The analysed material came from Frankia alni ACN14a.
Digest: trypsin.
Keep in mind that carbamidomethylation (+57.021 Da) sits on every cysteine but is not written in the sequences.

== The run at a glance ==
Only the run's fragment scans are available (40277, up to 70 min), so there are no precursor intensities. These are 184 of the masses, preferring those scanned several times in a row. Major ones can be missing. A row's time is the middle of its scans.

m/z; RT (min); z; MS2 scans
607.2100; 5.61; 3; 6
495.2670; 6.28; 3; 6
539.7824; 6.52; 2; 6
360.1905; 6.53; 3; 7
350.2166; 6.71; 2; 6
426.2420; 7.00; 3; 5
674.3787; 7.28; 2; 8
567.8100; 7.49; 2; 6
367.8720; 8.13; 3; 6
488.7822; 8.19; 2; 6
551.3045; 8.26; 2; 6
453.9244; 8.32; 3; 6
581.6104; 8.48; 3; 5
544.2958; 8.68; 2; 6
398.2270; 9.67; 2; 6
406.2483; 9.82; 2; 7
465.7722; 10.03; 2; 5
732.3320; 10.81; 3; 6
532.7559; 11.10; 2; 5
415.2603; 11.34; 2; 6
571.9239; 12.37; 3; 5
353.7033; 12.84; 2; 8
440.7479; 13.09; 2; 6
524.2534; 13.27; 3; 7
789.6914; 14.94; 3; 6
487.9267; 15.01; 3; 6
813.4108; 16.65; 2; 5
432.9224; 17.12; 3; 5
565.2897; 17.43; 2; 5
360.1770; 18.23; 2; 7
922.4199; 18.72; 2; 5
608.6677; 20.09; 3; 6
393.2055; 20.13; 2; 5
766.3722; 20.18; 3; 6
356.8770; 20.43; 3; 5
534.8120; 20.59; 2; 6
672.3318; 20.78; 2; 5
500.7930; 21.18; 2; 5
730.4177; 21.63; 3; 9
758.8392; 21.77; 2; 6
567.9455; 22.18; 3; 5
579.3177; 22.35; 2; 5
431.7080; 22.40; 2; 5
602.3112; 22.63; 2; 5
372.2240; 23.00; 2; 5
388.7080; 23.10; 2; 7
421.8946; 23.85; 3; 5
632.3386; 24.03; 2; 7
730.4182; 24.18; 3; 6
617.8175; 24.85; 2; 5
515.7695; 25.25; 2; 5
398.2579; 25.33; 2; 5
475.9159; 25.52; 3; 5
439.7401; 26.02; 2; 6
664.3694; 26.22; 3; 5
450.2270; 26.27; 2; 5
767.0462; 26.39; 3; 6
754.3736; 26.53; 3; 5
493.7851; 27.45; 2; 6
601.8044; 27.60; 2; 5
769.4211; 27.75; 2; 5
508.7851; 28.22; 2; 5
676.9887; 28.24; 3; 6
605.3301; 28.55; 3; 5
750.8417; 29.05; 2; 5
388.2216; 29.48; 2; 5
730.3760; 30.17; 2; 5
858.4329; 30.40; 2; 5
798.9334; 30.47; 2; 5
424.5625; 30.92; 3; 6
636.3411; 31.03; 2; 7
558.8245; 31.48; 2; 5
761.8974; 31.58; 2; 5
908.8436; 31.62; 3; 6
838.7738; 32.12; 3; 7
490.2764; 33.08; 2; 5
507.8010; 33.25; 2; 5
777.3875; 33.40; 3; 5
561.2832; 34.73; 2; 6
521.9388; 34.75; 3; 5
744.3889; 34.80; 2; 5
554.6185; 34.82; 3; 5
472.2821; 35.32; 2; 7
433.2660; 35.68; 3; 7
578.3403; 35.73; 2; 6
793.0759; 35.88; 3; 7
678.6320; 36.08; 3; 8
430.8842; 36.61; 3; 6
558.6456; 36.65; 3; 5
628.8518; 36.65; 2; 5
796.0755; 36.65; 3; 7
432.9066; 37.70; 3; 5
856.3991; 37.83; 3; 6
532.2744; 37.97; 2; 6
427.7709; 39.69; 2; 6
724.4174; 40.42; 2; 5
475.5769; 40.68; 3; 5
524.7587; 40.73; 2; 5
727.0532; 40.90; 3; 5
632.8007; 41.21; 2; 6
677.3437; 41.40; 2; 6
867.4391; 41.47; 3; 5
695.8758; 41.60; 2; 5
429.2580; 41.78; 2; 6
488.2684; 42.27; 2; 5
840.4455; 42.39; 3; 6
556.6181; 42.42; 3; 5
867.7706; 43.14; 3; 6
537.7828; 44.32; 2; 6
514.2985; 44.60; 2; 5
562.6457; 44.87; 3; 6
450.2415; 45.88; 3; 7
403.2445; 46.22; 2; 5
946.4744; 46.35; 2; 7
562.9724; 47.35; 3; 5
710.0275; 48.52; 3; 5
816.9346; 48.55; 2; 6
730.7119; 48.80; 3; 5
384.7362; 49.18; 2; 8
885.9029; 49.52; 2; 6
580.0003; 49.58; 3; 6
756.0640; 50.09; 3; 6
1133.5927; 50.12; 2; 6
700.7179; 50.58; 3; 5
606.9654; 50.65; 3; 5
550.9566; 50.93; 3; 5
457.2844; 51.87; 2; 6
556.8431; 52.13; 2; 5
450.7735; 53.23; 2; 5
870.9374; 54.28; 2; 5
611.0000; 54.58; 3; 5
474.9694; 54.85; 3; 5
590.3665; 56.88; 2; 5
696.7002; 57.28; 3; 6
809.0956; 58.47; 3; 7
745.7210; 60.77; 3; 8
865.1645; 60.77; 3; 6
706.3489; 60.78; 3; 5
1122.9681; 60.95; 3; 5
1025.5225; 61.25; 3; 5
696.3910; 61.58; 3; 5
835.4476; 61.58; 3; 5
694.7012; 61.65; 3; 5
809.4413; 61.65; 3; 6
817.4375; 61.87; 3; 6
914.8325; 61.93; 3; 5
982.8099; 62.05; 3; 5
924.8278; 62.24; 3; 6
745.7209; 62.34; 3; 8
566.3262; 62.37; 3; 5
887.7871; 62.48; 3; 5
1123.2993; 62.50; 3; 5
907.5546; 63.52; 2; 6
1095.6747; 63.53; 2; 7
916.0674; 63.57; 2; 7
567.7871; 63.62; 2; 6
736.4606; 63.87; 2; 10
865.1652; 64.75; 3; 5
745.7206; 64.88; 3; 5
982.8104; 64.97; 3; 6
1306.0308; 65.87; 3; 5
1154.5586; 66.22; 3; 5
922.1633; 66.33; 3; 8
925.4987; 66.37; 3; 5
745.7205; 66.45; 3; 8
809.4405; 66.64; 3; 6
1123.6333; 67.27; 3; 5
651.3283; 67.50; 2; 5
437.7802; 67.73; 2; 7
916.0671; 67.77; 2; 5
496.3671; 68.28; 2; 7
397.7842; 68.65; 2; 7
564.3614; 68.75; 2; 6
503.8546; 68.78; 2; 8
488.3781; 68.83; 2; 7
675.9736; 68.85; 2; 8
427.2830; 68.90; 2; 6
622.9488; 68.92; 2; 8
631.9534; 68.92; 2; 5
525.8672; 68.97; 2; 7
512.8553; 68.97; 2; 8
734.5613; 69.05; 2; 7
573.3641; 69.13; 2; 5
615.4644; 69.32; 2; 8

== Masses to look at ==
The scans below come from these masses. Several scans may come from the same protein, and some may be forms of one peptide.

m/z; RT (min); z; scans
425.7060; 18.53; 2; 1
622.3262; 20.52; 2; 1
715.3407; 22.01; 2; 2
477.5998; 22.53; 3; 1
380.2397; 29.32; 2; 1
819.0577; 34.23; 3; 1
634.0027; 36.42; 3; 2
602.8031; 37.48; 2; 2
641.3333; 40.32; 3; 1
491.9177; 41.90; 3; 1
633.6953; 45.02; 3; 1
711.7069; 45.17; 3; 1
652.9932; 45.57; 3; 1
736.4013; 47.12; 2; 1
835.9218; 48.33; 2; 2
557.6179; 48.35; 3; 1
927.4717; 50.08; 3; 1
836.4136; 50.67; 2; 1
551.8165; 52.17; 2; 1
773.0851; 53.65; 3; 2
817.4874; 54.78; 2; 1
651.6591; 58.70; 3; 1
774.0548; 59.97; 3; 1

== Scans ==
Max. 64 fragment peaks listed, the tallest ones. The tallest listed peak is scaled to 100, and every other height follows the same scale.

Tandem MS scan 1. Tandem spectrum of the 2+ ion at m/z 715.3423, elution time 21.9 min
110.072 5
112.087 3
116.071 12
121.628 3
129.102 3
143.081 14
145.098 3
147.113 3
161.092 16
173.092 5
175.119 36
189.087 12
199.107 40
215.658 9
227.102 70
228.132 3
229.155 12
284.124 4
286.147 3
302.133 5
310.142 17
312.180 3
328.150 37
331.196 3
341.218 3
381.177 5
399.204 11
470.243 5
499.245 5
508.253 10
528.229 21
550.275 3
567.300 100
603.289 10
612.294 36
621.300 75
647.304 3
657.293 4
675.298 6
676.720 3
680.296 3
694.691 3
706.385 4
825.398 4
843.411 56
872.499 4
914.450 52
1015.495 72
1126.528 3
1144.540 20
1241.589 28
Best candidate: no confident match

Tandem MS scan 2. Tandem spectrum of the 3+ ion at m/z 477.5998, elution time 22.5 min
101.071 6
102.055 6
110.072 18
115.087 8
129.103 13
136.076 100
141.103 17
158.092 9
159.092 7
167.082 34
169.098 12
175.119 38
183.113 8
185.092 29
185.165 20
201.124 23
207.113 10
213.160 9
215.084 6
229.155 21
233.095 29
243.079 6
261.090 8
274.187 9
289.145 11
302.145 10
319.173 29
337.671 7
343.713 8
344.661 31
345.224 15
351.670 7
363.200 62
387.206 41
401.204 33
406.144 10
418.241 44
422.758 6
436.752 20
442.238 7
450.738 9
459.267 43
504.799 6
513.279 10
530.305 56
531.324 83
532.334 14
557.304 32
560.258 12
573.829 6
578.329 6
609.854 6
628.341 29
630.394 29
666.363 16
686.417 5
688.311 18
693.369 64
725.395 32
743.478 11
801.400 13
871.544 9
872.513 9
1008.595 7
Best candidate: VGEHHQLVLVSGR
Estimated confidence: almost certain, 99%
Source protein: VOC domain-containing protein (FRAAL3406, Q0RKA8)
Marked peaks: 531.324 y5, 418.241 y4, 175.119 y1, 401.204 b7++, 344.661 b6++, 319.173 y3, 630.394 y6, 688.311 b6, 110.072 H immonium, 666.363 y12++, 129.103 a2, 801.400 b7, 560.258 b5, 743.478 y7, 302.145 y3-NH3, 871.544 y8, 158.092 y1-NH3, 450.738 b8++, 1008.595 y9, 101.071 Q immonium, 102.055 E immonium, 504.799 y9++

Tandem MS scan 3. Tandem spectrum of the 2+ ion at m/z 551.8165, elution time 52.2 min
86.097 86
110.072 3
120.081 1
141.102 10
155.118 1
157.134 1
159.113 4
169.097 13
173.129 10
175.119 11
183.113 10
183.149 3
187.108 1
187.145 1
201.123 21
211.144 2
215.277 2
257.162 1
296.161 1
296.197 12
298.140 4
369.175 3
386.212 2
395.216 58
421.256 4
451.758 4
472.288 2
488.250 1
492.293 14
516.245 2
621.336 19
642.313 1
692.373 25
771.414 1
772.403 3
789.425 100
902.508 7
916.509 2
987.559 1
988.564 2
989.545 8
Best candidate: LSLPAEAFVR
Estimated confidence: almost certain, 99%
Source protein: Mycothiol-dependent maleylpyruvate isomerase metal-binding domain-containing protein (FRAAL6463, Q0RBU4)
Marked peaks: 789.425 y7, 86.097 L/I immonium, 395.216 y7++, 692.373 y6, 201.123 b2, 621.336 y5, 492.293 y4, 169.097 PA internal, 296.197 b3-H2O, 175.119 y1, 173.129 a2, 183.113 b2-H2O, 141.102 PA-CO internal, 989.545 y9, 902.508 y8, 298.140 PAE internal, 451.758 y8++, 421.256 y3, 183.149 LP-CO internal, 369.175 PAEA internal, 772.403 y7-NH3, 516.245 PAEAF internal, 211.144 LP internal, 386.212 y7-H2O++, 120.081 F immonium, 771.414 y7-H2O, 257.162 y2-NH3

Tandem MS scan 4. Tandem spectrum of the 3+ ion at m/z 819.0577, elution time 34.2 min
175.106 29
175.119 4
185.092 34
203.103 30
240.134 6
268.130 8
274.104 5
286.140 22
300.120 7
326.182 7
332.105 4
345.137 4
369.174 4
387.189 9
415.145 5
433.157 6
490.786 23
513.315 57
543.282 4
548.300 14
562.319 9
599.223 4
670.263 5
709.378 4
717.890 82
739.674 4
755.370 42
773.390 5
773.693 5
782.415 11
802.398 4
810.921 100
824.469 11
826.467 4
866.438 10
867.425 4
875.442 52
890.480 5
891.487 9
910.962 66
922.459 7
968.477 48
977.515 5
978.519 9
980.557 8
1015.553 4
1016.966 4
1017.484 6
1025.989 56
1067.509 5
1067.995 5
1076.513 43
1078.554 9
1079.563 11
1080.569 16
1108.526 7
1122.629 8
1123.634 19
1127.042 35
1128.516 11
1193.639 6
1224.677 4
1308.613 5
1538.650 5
Best candidate: TTTTDDAEGEPLEDRPVDVAPAR
Estimated confidence: almost certain, 99%
Source protein: tRNA pseudouridine synthase B (rluA, Q0RDS8)
Marked peaks: 810.921 y15++, 717.890 y13++, 910.962 y17++, 513.315 y5, 1025.989 y19++, 875.442 y16++, 968.477 y18++, 1076.513 y20++, 1127.042 y21++, 185.092 b2-H2O, 203.103 b2, 175.106 a2, 490.786 y9++, 286.140 b3-H2O, 548.300 y10++, 824.469 y8, 782.415 y14++, 866.438 y16-H2O++, 387.189 b4-H2O, 980.557 y9, 326.182 y3-NH3, 240.134 APA internal, 433.157 TTDD internal, 1017.484 y19-NH3++, 1067.509 y20-H2O++, 1067.995 y20-NH3++, 709.378 y13-NH3++, 175.119 y1

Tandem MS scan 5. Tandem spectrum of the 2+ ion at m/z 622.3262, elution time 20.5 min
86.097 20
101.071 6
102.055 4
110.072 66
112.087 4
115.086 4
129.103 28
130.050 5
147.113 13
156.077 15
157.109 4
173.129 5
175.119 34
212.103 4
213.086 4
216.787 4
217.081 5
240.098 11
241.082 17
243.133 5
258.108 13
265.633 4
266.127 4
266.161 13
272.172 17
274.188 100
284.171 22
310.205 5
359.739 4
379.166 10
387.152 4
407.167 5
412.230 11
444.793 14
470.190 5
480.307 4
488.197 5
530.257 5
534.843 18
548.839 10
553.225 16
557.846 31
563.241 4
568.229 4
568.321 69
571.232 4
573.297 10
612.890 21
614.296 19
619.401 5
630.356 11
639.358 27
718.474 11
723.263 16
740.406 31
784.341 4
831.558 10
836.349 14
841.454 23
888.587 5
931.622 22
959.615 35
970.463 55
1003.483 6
Best candidate: no peptide assigned
Some peaks fit a peptide that may have been co-isolated: RVLLHVLGAHK, charge 2, m/z 621.89; its peaks: 147.113 y1, 284.171 y2, 412.230 y4, 619.401 b5, 718.474 b6, 831.558 b7, 959.615 b9

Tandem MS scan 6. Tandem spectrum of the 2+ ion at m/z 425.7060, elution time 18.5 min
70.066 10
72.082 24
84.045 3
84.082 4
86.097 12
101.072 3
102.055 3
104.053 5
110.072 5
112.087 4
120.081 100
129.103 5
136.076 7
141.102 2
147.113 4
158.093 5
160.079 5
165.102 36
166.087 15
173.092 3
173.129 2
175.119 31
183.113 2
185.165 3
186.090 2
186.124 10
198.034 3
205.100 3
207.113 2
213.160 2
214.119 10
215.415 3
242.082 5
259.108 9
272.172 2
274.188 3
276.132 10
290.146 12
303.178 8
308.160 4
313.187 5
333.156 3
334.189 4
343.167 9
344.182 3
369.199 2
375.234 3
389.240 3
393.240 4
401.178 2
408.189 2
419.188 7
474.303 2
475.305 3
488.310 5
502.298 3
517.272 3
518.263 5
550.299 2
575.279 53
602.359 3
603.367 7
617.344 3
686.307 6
Best candidate: FQGVEDR
Estimated confidence: almost certain, 99%
Source protein: Ribosome maturation factor RimM (rimM, Q0RDP3)
Marked peaks: 120.081 F immonium, 575.279 y5, 175.119 y1, 72.082 V immonium, 290.146 y2, 276.132 b2, 343.167 y6-H2O++, 259.108 b2-NH3, 419.188 y3, 686.307 y6-NH3, 518.263 y4, 158.093 y1-NH3, 112.087 R-NH3 immonium, 101.072 Q immonium, 84.045 E-H2O immonium, 102.055 E immonium, 333.156 b3, 401.178 y3-H2O

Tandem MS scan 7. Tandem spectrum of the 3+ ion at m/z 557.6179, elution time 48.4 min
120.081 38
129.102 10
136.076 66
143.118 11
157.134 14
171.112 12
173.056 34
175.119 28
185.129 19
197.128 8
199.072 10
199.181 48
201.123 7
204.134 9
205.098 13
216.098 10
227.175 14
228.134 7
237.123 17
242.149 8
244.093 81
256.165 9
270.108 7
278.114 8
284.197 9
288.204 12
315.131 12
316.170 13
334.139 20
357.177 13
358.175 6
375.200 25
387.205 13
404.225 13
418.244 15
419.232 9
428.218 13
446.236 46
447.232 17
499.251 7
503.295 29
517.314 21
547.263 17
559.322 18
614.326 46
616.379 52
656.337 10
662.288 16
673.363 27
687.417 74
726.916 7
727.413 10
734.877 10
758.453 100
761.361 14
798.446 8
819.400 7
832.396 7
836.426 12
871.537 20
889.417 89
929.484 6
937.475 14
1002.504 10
Best candidate: FGEISTVTYNLAGNGK
Estimated confidence: almost certain, 99%
Source protein: Dihydrolipoyl dehydrogenase (lpdA, Q0RFF4)
Marked peaks: 136.076 Y immonium, 446.236 y5, 120.081 F immonium, 673.363 y7, 375.200 y4, 334.139 b3, 559.322 y6, 937.475 y9, 205.098 b2, 836.426 y8, 656.337 y7-NH3, 129.102 y1-H2O, 204.134 y2, 242.149 LAG internal, 819.400 y8-NH3, 358.175 y4-NH3

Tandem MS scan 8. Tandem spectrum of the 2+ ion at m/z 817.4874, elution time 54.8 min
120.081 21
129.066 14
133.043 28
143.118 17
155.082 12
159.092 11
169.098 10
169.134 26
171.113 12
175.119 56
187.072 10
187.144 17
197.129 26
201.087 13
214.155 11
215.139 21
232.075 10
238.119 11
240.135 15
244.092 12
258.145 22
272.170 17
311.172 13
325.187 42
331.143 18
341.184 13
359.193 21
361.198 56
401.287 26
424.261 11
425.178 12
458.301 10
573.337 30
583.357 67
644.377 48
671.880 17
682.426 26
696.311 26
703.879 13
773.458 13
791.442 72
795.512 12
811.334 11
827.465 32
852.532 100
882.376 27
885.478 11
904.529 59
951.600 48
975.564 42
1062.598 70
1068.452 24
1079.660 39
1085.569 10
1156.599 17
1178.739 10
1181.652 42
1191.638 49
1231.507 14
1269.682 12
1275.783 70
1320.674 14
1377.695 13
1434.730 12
Best candidate: SGLTPVQVGIVPLTPR
Estimated confidence: almost certain, 99%
Source protein: Protein kinase domain-containing protein (FRAAL6306, Q0RC98)
Marked peaks: 852.532 y8, 1275.783 y12, 583.357 y5, 175.119 y1, 951.600 y9, 325.187 PVQ internal, 1079.660 y10, 682.426 y6, 258.145 b3, 359.193 b4, 272.170 y2, 240.135 b3-H2O, 341.184 b4-H2O, 795.512 y7
Further peaks fit a co-eluting peptide: GLCAYWADGYDWR, charge 2, m/z 816.85; its peaks: 171.113 b2, 331.143 b3, 361.198 y2, 696.311 y5, 811.334 y6, 882.376 y7, 1068.452 y8

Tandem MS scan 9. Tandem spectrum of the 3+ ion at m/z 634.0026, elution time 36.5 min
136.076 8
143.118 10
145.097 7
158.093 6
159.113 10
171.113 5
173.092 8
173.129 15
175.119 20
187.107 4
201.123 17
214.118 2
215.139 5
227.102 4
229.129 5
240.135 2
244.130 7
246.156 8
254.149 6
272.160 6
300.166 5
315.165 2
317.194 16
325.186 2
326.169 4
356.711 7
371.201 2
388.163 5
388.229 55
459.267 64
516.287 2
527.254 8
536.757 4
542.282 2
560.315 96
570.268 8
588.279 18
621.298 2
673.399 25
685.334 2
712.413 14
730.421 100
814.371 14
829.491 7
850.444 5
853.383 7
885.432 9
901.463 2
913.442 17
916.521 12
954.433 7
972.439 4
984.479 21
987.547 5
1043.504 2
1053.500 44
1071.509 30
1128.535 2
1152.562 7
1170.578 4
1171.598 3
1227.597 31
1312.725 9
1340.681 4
Best candidate: VTYSHPEVASVGLTAAAAR
Estimated confidence: almost certain, 99%
Source protein: Dihydrolipoyl dehydrogenase (lpdA, Q0RFF4)
Marked peaks: 730.421 y8, 560.315 y6, 459.267 y5, 388.229 y4, 1053.500 b10-H2O, 1227.597 b12, 1071.509 b10, 673.399 y7, 984.479 b9, 175.119 y1, 588.279 b5, 201.123 b2, 913.442 b8, 317.194 y3, 173.129 a2, 712.413 y8-H2O, 814.371 b7, 916.521 y10, 143.118 VA-CO internal, 159.113 SV-CO internal, 1312.725 y14, 527.254 b10-H2O++, 570.268 b5-H2O, 136.076 Y immonium, 246.156 y2, 173.092 TA internal, 829.491 y9, 356.711 y8-H2O++, 145.097 TA-CO internal, 244.130 SVG internal, 1152.562 b11-H2O, 254.149 GLT-H2O internal, 272.160 GLT internal, 158.093 y1-NH3, 229.129 y2-NH3, 388.163 YSH internal, 171.113 VA internal, 850.444 y17++, 300.166 y3-NH3, 215.139 LT internal, 326.169 PEV internal, 1170.578 b11, 227.102 PE internal, 187.107 SV internal, 1340.681 b13, 371.201 y4-NH3, 214.118 AAA internal, 315.165 ASVG internal, 685.334 b6

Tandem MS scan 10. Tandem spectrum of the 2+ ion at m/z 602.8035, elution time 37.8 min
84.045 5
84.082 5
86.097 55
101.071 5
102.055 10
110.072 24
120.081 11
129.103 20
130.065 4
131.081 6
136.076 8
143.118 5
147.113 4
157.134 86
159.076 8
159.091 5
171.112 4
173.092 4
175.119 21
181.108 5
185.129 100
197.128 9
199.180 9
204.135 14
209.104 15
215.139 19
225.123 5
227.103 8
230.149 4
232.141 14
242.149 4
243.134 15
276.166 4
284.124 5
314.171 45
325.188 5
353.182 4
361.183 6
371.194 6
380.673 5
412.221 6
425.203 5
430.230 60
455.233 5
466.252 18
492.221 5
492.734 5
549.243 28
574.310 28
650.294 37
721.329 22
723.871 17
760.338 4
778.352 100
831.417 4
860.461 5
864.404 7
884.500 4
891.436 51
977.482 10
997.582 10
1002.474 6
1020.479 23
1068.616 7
Best candidate: ALELGATGMEGR
Estimated confidence: almost certain, 99%
Source protein: VOC domain-containing protein (FRAAL3406, Q0RKA8)
Marked peaks: 185.129 b2, 778.352 y8, 157.134 a2, 86.097 L/I immonium, 891.436 y9, 314.171 b3, 650.294 y6, 549.243 y5, 1020.479 y10, 721.329 y7, 175.119 y1, 215.139 LE-CO internal, 243.134 LE internal, 232.141 y2, 102.055 E immonium, 159.076 TG internal, 1002.474 y10-H2O, 361.183 y3, 131.081 TG-CO internal, 371.194 ELGA internal, 143.118 LG-CO internal, 492.221 y4, 225.123 LE-H2O internal, 84.045 E-H2O immonium, 380.673 y8-H2O++, 242.149 LGA internal, 173.092 AT internal, 171.112 LG internal, 760.338 y8-H2O

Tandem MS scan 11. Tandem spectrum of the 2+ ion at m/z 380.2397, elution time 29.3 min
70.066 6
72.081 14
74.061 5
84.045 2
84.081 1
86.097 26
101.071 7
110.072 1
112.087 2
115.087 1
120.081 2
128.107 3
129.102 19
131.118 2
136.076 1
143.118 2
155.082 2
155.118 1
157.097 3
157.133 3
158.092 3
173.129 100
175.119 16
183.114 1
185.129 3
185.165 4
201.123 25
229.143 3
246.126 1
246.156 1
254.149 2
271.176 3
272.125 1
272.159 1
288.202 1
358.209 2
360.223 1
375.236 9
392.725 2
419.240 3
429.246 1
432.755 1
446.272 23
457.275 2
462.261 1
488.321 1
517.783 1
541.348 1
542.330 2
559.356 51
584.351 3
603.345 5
Best candidate: TVIASLR
Estimated confidence: almost certain, 99%
Source protein: Mycothiol-dependent maleylpyruvate isomerase metal-binding domain-containing protein (FRAAL6463, Q0RBU4)
Marked peaks: 173.129 a2, 559.356 y5, 86.097 L/I immonium, 201.123 b2, 446.272 y4, 175.119 y1, 72.081 V immonium, 375.236 y3, 74.061 a1, 157.133 IA-CO internal, 271.176 y2-NH3, 185.129 IA internal, 158.092 y1-NH3, 358.209 y3-NH3, 254.149 IAS-H2O internal, 112.087 R-NH3 immonium, 542.330 y5-NH3, 429.246 y4-NH3, 288.202 y2, 183.114 b2-H2O, 541.348 y5-H2O, 272.159 IAS internal

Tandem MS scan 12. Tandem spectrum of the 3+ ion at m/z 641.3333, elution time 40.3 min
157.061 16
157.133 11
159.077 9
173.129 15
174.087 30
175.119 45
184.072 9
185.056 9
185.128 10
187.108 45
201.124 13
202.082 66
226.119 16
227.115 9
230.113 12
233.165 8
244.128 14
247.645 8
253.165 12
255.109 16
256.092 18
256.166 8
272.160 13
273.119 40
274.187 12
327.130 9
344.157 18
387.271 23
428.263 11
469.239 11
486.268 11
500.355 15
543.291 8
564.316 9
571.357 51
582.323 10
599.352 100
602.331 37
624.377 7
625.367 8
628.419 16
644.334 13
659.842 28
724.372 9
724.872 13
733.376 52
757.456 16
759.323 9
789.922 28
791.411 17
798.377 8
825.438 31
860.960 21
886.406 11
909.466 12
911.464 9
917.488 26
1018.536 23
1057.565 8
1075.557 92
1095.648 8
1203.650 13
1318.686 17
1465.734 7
Best candidate: NSAALFDKGTCEQIIVR
Estimated confidence: almost certain, 99%
Source protein: Roadblock/LAMTOR2 domain-containing protein (FRAAL1813, Q0RPR6)
Marked peaks: 1075.557 y9, 202.082 b2, 733.376 y12++, 175.119 y1, 273.119 b3, 602.331 y10++, 825.438 y14++, 174.087 a2, 789.922 y13++, 659.842 y11++, 917.488 y7, 387.271 y3, 1018.536 y8, 860.960 y15++, 256.092 b3-NH3, 344.157 b4, 1318.686 y11, 628.419 y5, 757.456 y6, 255.109 b3-H2O, 500.355 y4, 244.128 DK internal, 724.872 y12-H2O++ M+1, 1203.650 y10, 230.113 SAA internal, 274.187 y2, 157.133 AL-CO internal, 185.128 AL internal, 184.072 b2-H2O, 327.130 b4-NH3, 724.372 y12-H2O++, 159.077 SA internal, 185.056 b2-NH3, 256.166 AAL internal, 1465.734 y12

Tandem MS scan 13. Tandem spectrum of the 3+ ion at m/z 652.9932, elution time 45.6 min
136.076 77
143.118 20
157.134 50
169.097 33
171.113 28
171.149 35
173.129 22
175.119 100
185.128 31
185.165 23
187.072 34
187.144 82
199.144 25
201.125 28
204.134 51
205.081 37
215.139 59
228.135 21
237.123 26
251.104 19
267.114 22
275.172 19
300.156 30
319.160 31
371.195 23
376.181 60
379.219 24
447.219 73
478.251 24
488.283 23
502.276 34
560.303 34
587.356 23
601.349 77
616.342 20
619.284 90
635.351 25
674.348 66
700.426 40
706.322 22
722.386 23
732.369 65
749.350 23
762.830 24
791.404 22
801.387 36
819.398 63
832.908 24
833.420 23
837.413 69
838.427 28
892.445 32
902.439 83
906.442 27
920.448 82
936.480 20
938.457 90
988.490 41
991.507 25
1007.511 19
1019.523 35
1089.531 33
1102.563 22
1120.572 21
Best candidate: ERFGEISTVTYNLAGN[Deamidated]GK
Estimated confidence: almost certain, 98%
Source protein: Dihydrolipoyl dehydrogenase (lpdA, Q0RFF4)
Marked peaks: 619.284 b5, 938.457 y9, 902.439 b8-H2O, 920.448 b8, 136.076 Y immonium, 447.219 y5, 837.413 y8, 674.348 y7, 732.369 b6, 819.398 b7, 376.181 y4, 204.134 y2, 157.134 LA-CO internal, 801.387 b7-H2O, 1019.523 b9, 187.072 GE internal, 560.303 y6, 319.160 y3, 185.128 LA internal, 300.156 GEI internal, 201.125 IS internal, 1102.563 b10-H2O, 791.404 b14++, 173.129 IS-CO internal, 1120.572 b10, 228.135 NL internal

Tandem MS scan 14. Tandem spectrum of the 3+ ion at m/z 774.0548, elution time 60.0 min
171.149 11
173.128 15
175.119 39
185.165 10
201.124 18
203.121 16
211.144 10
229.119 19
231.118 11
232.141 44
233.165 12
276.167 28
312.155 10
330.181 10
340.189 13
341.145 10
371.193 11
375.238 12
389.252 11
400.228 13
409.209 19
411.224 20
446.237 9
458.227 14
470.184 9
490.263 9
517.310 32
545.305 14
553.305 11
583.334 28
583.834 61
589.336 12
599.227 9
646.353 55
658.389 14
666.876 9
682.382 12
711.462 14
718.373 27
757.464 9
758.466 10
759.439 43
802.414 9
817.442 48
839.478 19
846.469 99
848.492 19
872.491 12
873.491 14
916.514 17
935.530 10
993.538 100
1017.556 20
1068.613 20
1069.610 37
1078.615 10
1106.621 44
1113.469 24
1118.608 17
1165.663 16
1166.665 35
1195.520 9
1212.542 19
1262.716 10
Best candidate: none found

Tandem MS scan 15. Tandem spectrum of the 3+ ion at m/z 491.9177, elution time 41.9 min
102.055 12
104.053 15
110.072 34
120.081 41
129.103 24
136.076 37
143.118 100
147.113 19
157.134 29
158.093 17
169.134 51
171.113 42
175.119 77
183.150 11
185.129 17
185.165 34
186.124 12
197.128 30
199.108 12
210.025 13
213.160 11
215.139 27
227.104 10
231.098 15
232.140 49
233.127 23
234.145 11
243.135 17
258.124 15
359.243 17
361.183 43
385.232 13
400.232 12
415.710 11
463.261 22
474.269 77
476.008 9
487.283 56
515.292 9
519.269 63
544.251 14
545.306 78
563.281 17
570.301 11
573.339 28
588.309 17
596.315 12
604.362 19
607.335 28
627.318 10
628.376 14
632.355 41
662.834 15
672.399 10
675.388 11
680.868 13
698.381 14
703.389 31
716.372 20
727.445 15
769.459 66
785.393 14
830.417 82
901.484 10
Best candidate: unknown

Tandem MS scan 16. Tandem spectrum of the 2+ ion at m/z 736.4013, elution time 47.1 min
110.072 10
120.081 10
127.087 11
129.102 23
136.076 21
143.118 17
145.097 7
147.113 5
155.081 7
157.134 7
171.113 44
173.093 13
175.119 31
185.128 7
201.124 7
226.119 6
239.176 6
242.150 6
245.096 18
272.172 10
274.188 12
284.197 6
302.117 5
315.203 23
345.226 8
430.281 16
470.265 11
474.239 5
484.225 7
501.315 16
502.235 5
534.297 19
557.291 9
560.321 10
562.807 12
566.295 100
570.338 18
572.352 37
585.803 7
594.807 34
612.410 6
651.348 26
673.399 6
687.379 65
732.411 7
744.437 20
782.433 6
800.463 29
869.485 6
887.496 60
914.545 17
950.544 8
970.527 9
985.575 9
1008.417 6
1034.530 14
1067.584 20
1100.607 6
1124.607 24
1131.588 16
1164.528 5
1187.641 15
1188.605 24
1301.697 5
Best candidate: VALGPM[Oxidation]SLDAAGVVR
Estimated confidence: almost certain, 99%
Source protein: Mycothiol-dependent maleylpyruvate isomerase metal-binding domain-containing protein (FRAAL6463, Q0RBU4)
Marked peaks: 566.295 y11++, 687.379 y7, 887.496 y9, 171.113 b2, 572.352 y6, 594.807 y12++, 175.119 y1, 800.463 y8, 651.348 y13++, 1188.605 y12, 1124.607 y12-CH4SO, 1067.584 y11-CH4SO, 534.297 y11-CH4SO++, 245.096 PM[Oxidation] internal, 143.118 a2, 501.315 y5, 430.281 y4, 1131.588 y11, 1034.530 y10, 562.807 y12-CH4SO++, 274.188 y2, 127.087 GP-CO internal, 557.291 y11-H2O++, 155.081 GP internal, 585.803 y12-H2O++, 185.128 AL internal, 157.134 AL-CO internal, 201.124 SL internal, 242.150 ALG internal, 284.197 b3, 869.485 y9-H2O, 302.117 GPM[Oxidation] internal, 1301.697 y13
Further peaks fit a co-eluting peptide: TALSDAGIALGTVQR, charge 2, m/z 736.91; its peaks: 173.093 b2, 673.399 y6, 744.437 y7, 914.545 y9, 970.527 b11, 985.575 y10, 1100.607 y11, 1187.641 y12

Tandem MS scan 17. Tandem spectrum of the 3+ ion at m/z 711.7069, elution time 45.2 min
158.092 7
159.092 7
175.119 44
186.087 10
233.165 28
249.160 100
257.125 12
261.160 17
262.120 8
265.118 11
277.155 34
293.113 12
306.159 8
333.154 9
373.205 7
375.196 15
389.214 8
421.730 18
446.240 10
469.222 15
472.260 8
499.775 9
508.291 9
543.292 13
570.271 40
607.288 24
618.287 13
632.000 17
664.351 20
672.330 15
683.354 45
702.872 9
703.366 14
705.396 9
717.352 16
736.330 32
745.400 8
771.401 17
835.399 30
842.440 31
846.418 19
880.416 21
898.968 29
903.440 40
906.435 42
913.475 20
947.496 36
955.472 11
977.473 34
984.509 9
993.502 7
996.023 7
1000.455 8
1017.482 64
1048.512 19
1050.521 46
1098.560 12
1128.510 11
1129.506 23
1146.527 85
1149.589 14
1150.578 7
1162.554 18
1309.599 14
Best candidate: AAPPPAQLTHVGLYVNDVDR
Estimated confidence: almost certain, 99%
Source protein: VOC domain-containing protein (FRAAL3406, Q0RKA8)
Marked peaks: 1050.521 y9, 175.119 y1, 947.496 y17++, 898.968 y16++, 880.416 y7, 664.351 y18+++, 913.475 b18-H2O++, 632.000 y17+++, 717.352 y6, 1149.589 y10, 618.287 y5, 389.214 y3, 996.023 y18++, 158.092 y1-NH3, 993.502 y8
Further peaks fit a co-eluting peptide: LYENGYITYMR, charge 2, m/z 711.84; its peaks: 277.155 b2, 306.159 y2, 469.222 y3, 570.271 y4, 683.354 y5, 846.418 y6, 903.440 y7, 1017.482 y8, 1146.527 y9

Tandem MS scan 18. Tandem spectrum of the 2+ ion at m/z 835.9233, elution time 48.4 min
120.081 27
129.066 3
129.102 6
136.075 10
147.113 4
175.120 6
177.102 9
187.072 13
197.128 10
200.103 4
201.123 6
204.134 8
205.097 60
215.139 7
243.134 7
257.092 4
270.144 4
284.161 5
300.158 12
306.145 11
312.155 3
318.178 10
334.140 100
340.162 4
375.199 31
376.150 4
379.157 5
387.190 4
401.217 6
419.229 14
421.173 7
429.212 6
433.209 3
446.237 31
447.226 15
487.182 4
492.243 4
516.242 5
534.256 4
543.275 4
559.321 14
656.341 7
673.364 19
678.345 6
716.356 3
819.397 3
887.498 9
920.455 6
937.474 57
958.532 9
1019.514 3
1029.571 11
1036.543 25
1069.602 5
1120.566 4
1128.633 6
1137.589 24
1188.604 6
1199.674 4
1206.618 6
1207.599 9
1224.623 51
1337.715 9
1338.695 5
The same neutral mass as scan 7, in a different charge state and at about the same time. Shared peaks include scan 7's b2, b3, y2, y4, y5, y6, y7 and y9.
Best candidate: FGEISTVTYNLAGNGK
Estimated confidence: almost certain, 99%
Source protein: Dihydrolipoyl dehydrogenase (lpdA, Q0RFF4)
Marked peaks: 334.140 b3, 205.097 b2, 937.474 y9, 1224.623 y12, 375.199 y4, 446.237 y5, 120.081 F immonium, 1036.543 y10, 1137.589 y11, 673.364 y7, 447.226 b4, 559.321 y6, 419.229 a4, 187.072 GE internal, 300.158 GEI internal, 306.145 a3, 136.075 Y immonium, 318.178 y3, 177.102 a2, 1207.599 b11-H2O, 1337.715 y13, 204.134 y2, 243.134 EI internal, 656.341 y7-NH3, 215.139 EI-CO internal, 429.212 b4-H2O, 201.123 IS internal, 1206.618 y12-H2O, 920.455 y9-NH3, 129.102 y1-H2O, 516.242 b5-H2O, 534.256 b5, 1120.566 y11-NH3, 387.190 GEIS internal, 147.113 y1, 492.243 TYNL internal, 129.066 AG internal, 819.397 y8-NH3, 716.356 b7-H2O, 1019.514 y10-NH3
Further peaks fit a co-eluting peptide: AVTEAAVAAGDVVVATAR, charge 2, m/z 835.96; its peaks: 175.120 y1, 543.275 b6, 887.498 y9, 958.532 y10, 1029.571 y11, 1128.633 y12, 1199.674 y13

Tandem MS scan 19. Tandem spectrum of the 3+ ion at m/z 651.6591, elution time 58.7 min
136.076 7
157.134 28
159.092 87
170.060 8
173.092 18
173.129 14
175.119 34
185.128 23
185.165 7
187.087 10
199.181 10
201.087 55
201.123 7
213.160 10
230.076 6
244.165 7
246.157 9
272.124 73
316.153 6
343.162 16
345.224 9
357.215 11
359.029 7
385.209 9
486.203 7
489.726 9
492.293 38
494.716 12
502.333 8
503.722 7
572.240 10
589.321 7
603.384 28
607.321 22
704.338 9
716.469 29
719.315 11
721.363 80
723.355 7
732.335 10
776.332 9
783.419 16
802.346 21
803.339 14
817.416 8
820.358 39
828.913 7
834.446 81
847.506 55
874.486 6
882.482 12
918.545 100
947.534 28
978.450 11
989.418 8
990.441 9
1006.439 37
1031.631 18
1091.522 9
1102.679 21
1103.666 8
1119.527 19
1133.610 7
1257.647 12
Best candidate: QGRDDFTWLINDFVAR
Estimated confidence: almost certain, 99%
Source protein: Roadblock/LAMTOR2 domain-containing protein (FRAAL1813, Q0RPR6)
Marked peaks: 159.092 W immonium, 834.446 y7, 721.363 y6, 820.358 b7, 492.293 y4, 1006.439 b8, 175.119 y1, 947.534 y8, 607.321 y5, 802.346 b7-H2O, 1119.527 b9, 343.162 IND internal, 803.339 b7-NH3, 494.716 b8-H2O++, 719.315 b6, 978.450 a8, 572.240 b5, 704.338 y6-NH3, 345.224 y3, 246.157 y2, 1091.522 a9, 817.416 y7-NH3, 989.418 b8-NH3, 1133.610 y9, 503.722 b8++, 230.076 ND internal
Further peaks fit a co-eluting peptide: AEAIAMITTLLR, charge 2, m/z 651.88; its peaks: 201.087 b2, 272.124 b3, 385.209 b4, 502.333 y4, 603.384 y5, 716.469 y6, 847.506 y7, 918.545 y8, 1031.631 y9

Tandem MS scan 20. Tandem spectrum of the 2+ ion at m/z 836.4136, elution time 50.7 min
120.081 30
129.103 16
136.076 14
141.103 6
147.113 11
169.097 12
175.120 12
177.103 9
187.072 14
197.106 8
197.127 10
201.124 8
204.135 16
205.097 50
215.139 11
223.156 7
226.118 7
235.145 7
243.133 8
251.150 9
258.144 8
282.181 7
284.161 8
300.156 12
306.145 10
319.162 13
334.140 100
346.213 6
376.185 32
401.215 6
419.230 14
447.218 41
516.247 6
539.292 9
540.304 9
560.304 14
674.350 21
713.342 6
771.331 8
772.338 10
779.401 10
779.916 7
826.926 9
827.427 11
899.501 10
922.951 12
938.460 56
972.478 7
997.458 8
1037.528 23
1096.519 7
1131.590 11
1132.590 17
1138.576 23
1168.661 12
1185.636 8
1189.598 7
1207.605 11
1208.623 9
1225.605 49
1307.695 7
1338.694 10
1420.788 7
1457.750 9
Compared with scan 18, the neutral mass is about 0.98 Da heavier. The peaks in common include that scan's b2, b3, y1 and y2. Shifted by that mass: that scan's y3 to 319.162, y4 to 376.185, y6 to 560.304, y7 to 674.350, y9 to 938.460.
Best candidate: FGEISTVTYNLAGN[Deamidated]GK
Estimated confidence: almost certain, 99%
Source protein: Dihydrolipoyl dehydrogenase (lpdA, Q0RFF4)
Marked peaks: 334.140 b3, 938.460 y9, 205.097 b2, 1225.605 b11, 376.185 y4, 120.081 F immonium, 1138.576 y11, 1037.528 y10, 674.350 y7, 204.135 y2, 129.103 y1-H2O, 560.304 y6, 187.072 GE internal, 136.076 Y immonium, 319.162 y3, 300.156 GEI internal, 147.113 y1, 1207.605 b11-H2O, 215.139 EI-CO internal, 1338.694 y13, 306.145 a3, 177.103 a2, 243.133 EI internal, 201.124 IS internal, 516.247 b5-H2O

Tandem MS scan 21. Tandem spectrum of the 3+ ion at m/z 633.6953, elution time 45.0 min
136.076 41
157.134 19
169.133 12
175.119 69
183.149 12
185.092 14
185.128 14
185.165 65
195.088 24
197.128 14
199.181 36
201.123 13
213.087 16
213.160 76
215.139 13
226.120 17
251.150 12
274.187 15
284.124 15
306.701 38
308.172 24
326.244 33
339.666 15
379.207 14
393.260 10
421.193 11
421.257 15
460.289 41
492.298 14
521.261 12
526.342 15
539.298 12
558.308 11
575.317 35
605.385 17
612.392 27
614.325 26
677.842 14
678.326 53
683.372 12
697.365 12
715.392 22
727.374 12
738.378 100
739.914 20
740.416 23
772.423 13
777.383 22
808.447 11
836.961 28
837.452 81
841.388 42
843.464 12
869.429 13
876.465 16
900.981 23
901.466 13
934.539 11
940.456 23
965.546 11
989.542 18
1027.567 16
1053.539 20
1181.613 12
Best candidate: LLGHLALTDKVYDATIR
Estimated confidence: almost certain, 99%
Source protein: tRNA pseudouridine synthase B (rluA, Q0RDS8)
Marked peaks: 738.378 y6, 837.452 y7, 175.119 y1, 136.076 Y immonium, 460.289 y4, 199.181 a2, 575.317 y5, 836.961 y15++, 308.172 LGH internal, 740.416 y13++ M+1, 739.914 y13++, 605.385 b6, 421.257 b4, 1181.613 y10, 539.298 y14+++, 683.372 y12++, 558.308 y15+++, 965.546 y8, 934.539 b9, 808.447 y14++, 393.260 a4
Further peaks fit a co-eluting peptide: LVLVYPM[Oxidation]TTGR, charge 2, m/z 633.35; its peaks: 213.160 b2, 326.244 b3, 678.326 y6, 841.388 y7, 940.456 y8, 1053.539 y9

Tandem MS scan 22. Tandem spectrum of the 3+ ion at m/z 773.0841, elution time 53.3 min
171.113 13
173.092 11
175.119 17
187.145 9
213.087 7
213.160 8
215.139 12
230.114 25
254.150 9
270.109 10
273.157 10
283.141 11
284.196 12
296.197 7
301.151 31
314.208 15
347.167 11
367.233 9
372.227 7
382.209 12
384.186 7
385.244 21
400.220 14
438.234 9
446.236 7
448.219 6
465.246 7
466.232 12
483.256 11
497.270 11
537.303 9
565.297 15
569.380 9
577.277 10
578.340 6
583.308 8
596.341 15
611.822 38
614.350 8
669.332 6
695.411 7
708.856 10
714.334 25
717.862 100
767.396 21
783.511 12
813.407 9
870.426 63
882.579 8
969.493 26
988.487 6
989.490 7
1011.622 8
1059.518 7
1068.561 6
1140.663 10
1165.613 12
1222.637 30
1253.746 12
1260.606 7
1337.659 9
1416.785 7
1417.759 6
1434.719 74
Best candidate: TAGAVTLVAVPDGPVVGVHMVGDR
Estimated confidence: almost certain, 99%
Source protein: Dihydrolipoyl dehydrogenase (lpdA, Q0RFF4)
Marked peaks: 717.862 y14++, 1434.719 y14, 870.426 y8, 611.822 y12++, 301.151 b4, 1222.637 y12, 969.493 y9, 230.114 b3, 714.334 y6, 385.244 AVTL internal, 767.396 y15++, 175.119 y1, 565.297 PDGPVV internal, 314.208 VTL internal, 596.341 b7-H2O, 400.220 b5, 171.113 AV internal, 1165.613 y11, 215.139 TL internal, 466.232 PDGPV internal, 382.209 b5-H2O, 284.196 LVA internal, 283.141 b4-H2O, 173.092 b2, 483.256 b6-H2O, 347.167 y3, 273.157 a4, 577.277 y5, 708.856 y14-H2O++, 270.109 PDG internal, 254.150 GPV internal, 1337.659 y13, 187.145 TL-CO internal, 367.233 VAVP internal, 813.407 y7, 583.308 y11++, 213.160 LV internal, 614.350 b7, 372.227 a5, 446.236 y4, 213.087 PD internal, 296.197 PVV internal, 695.411 b8-H2O, 669.332 y13++, 1068.561 y10

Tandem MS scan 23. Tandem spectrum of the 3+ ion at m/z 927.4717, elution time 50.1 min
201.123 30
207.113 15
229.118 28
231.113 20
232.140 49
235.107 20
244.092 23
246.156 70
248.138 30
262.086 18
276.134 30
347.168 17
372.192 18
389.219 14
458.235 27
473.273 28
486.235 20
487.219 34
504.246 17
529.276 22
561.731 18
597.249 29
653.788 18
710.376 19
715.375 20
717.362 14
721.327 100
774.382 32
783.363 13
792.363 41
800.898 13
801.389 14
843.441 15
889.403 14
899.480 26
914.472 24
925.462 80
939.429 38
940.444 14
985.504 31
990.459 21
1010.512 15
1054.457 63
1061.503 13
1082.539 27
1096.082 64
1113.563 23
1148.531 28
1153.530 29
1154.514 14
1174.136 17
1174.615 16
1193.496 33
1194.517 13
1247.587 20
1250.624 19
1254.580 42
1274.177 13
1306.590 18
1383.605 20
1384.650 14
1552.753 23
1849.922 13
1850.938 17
Best candidate: QFIDLGSGLPTVSNTHQAAQSVAPDAR
Estimated confidence: almost certain, 99%
Source protein: SAM-dependent methyltransferase (FRAAL4707, Q0RGN9)
Marked peaks: 925.462 y18++, 246.156 y2, 487.219 b4-NH3, 985.504 y10, 248.138 a2, 276.134 b2, 1082.539 y22++, 458.235 y4, 914.472 y9, 1113.563 y11, 1552.753 y15, 529.276 y5, 486.235 b4-H2O, 715.375 y7, 1250.624 y12, 372.192 b3-NH3, 504.246 b4, 1850.938 y18 M+1, 843.441 y8, 1010.512 y20++, 389.219 b3, 801.389 b8-NH3, 1849.922 y18
Further peaks fit a co-eluting peptide: DIDQETVDFAPNYDGR, charge 2, m/z 927.91; its peaks: 229.118 b2, 232.140 y2, 347.168 y3, 721.327 y6, 792.363 y7, 939.429 y8, 1054.457 y9, 1153.530 y10, 1254.580 y11

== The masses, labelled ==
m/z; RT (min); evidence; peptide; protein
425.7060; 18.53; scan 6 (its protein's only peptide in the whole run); FQGVEDR; rimM (rests on one peptide)
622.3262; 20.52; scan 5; unlabelled; -
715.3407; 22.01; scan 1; unlabelled; -
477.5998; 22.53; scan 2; VGEHHQLVLVSGR; VOC domain-containing protein (Q0RKA8)
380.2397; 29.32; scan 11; TVIASLR; Mycothiol-dependent maleylpyruvate isomerase metal-binding domain-containing protein (Q0RBU4)
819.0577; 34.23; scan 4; TTTTDDAEGEPLEDRPVDVAPAR; rluA
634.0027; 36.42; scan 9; VTYSHPEVASVGLTAAAAR; lpdA
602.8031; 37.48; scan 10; ALELGATGMEGR; VOC domain-containing protein (Q0RKA8)
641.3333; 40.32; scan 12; NSAALFDKGTCEQIIVR; Roadblock/LAMTOR2 domain-containing protein (Q0RPR6)
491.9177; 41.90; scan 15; unlabelled; -
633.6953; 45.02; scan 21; LLGHLALTDKVYDATIR; rluA
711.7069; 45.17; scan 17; AAPPPAQLTHVGLYVNDVDR; VOC domain-containing protein (Q0RKA8)
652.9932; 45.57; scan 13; ERFGEISTVTYNLAGN[Deamidated]GK; lpdA
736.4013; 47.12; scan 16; VALGPM[Oxidation]SLDAAGVVR; Mycothiol-dependent maleylpyruvate isomerase metal-binding domain-containing protein (Q0RBU4)
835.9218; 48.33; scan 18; FGEISTVTYNLAGNGK; lpdA
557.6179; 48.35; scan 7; FGEISTVTYNLAGNGK; lpdA
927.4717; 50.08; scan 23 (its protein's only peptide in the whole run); QFIDLGSGLPTVSNTHQAAQSVAPDAR; SAM-dependent methyltransferase (Q0RGN9) (rests on one peptide)
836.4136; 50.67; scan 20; FGEISTVTYNLAGN[Deamidated]GK; lpdA
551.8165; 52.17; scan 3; LSLPAEAFVR; Mycothiol-dependent maleylpyruvate isomerase metal-binding domain-containing protein (Q0RBU4)
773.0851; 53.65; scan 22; TAGAVTLVAVPDGPVVGVHMVGDR; lpdA
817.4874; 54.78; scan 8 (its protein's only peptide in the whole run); SGLTPVQVGIVPLTPR; Protein kinase domain-containing protein (Q0RC98) (rests on one peptide)
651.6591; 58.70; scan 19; QGRDDFTWLINDFVAR; Roadblock/LAMTOR2 domain-containing protein (Q0RPR6)
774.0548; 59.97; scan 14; unlabelled; -

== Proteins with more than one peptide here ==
- Scans 2, 10 and 17: 3 peptides of VOC domain-containing protein (FRAAL3406, Q0RKA8). These scans cover residues 2-21, 52-64 and 96-107 of its 186 residues.
- Scans 3, 11 and 16: 3 peptides of Mycothiol-dependent maleylpyruvate isomerase metal-binding domain-containing protein (FRAAL6463, Q0RBU4). These scans cover residues 6-12, 117-131 and 215-224 of its 255 residues.
- Scans 4 and 21: 2 peptides of tRNA pseudouridine synthase B (rluA, Q0RDS8). These scans cover residues 68-84 and 88-110 of its 307 residues.
- Scans 7, 9, 13, 18, 20 and 22: 4 peptides of Dihydrolipoyl dehydrogenase (lpdA, Q0RFF4). These scans cover residues 344-380 and 386-409 of its 460 residues.
- Scans 12 and 19: 2 peptides of Roadblock/LAMTOR2 domain-containing protein (FRAAL1813, Q0RPR6). These scans cover residues 12-27 and 71-87 of its 149 residues.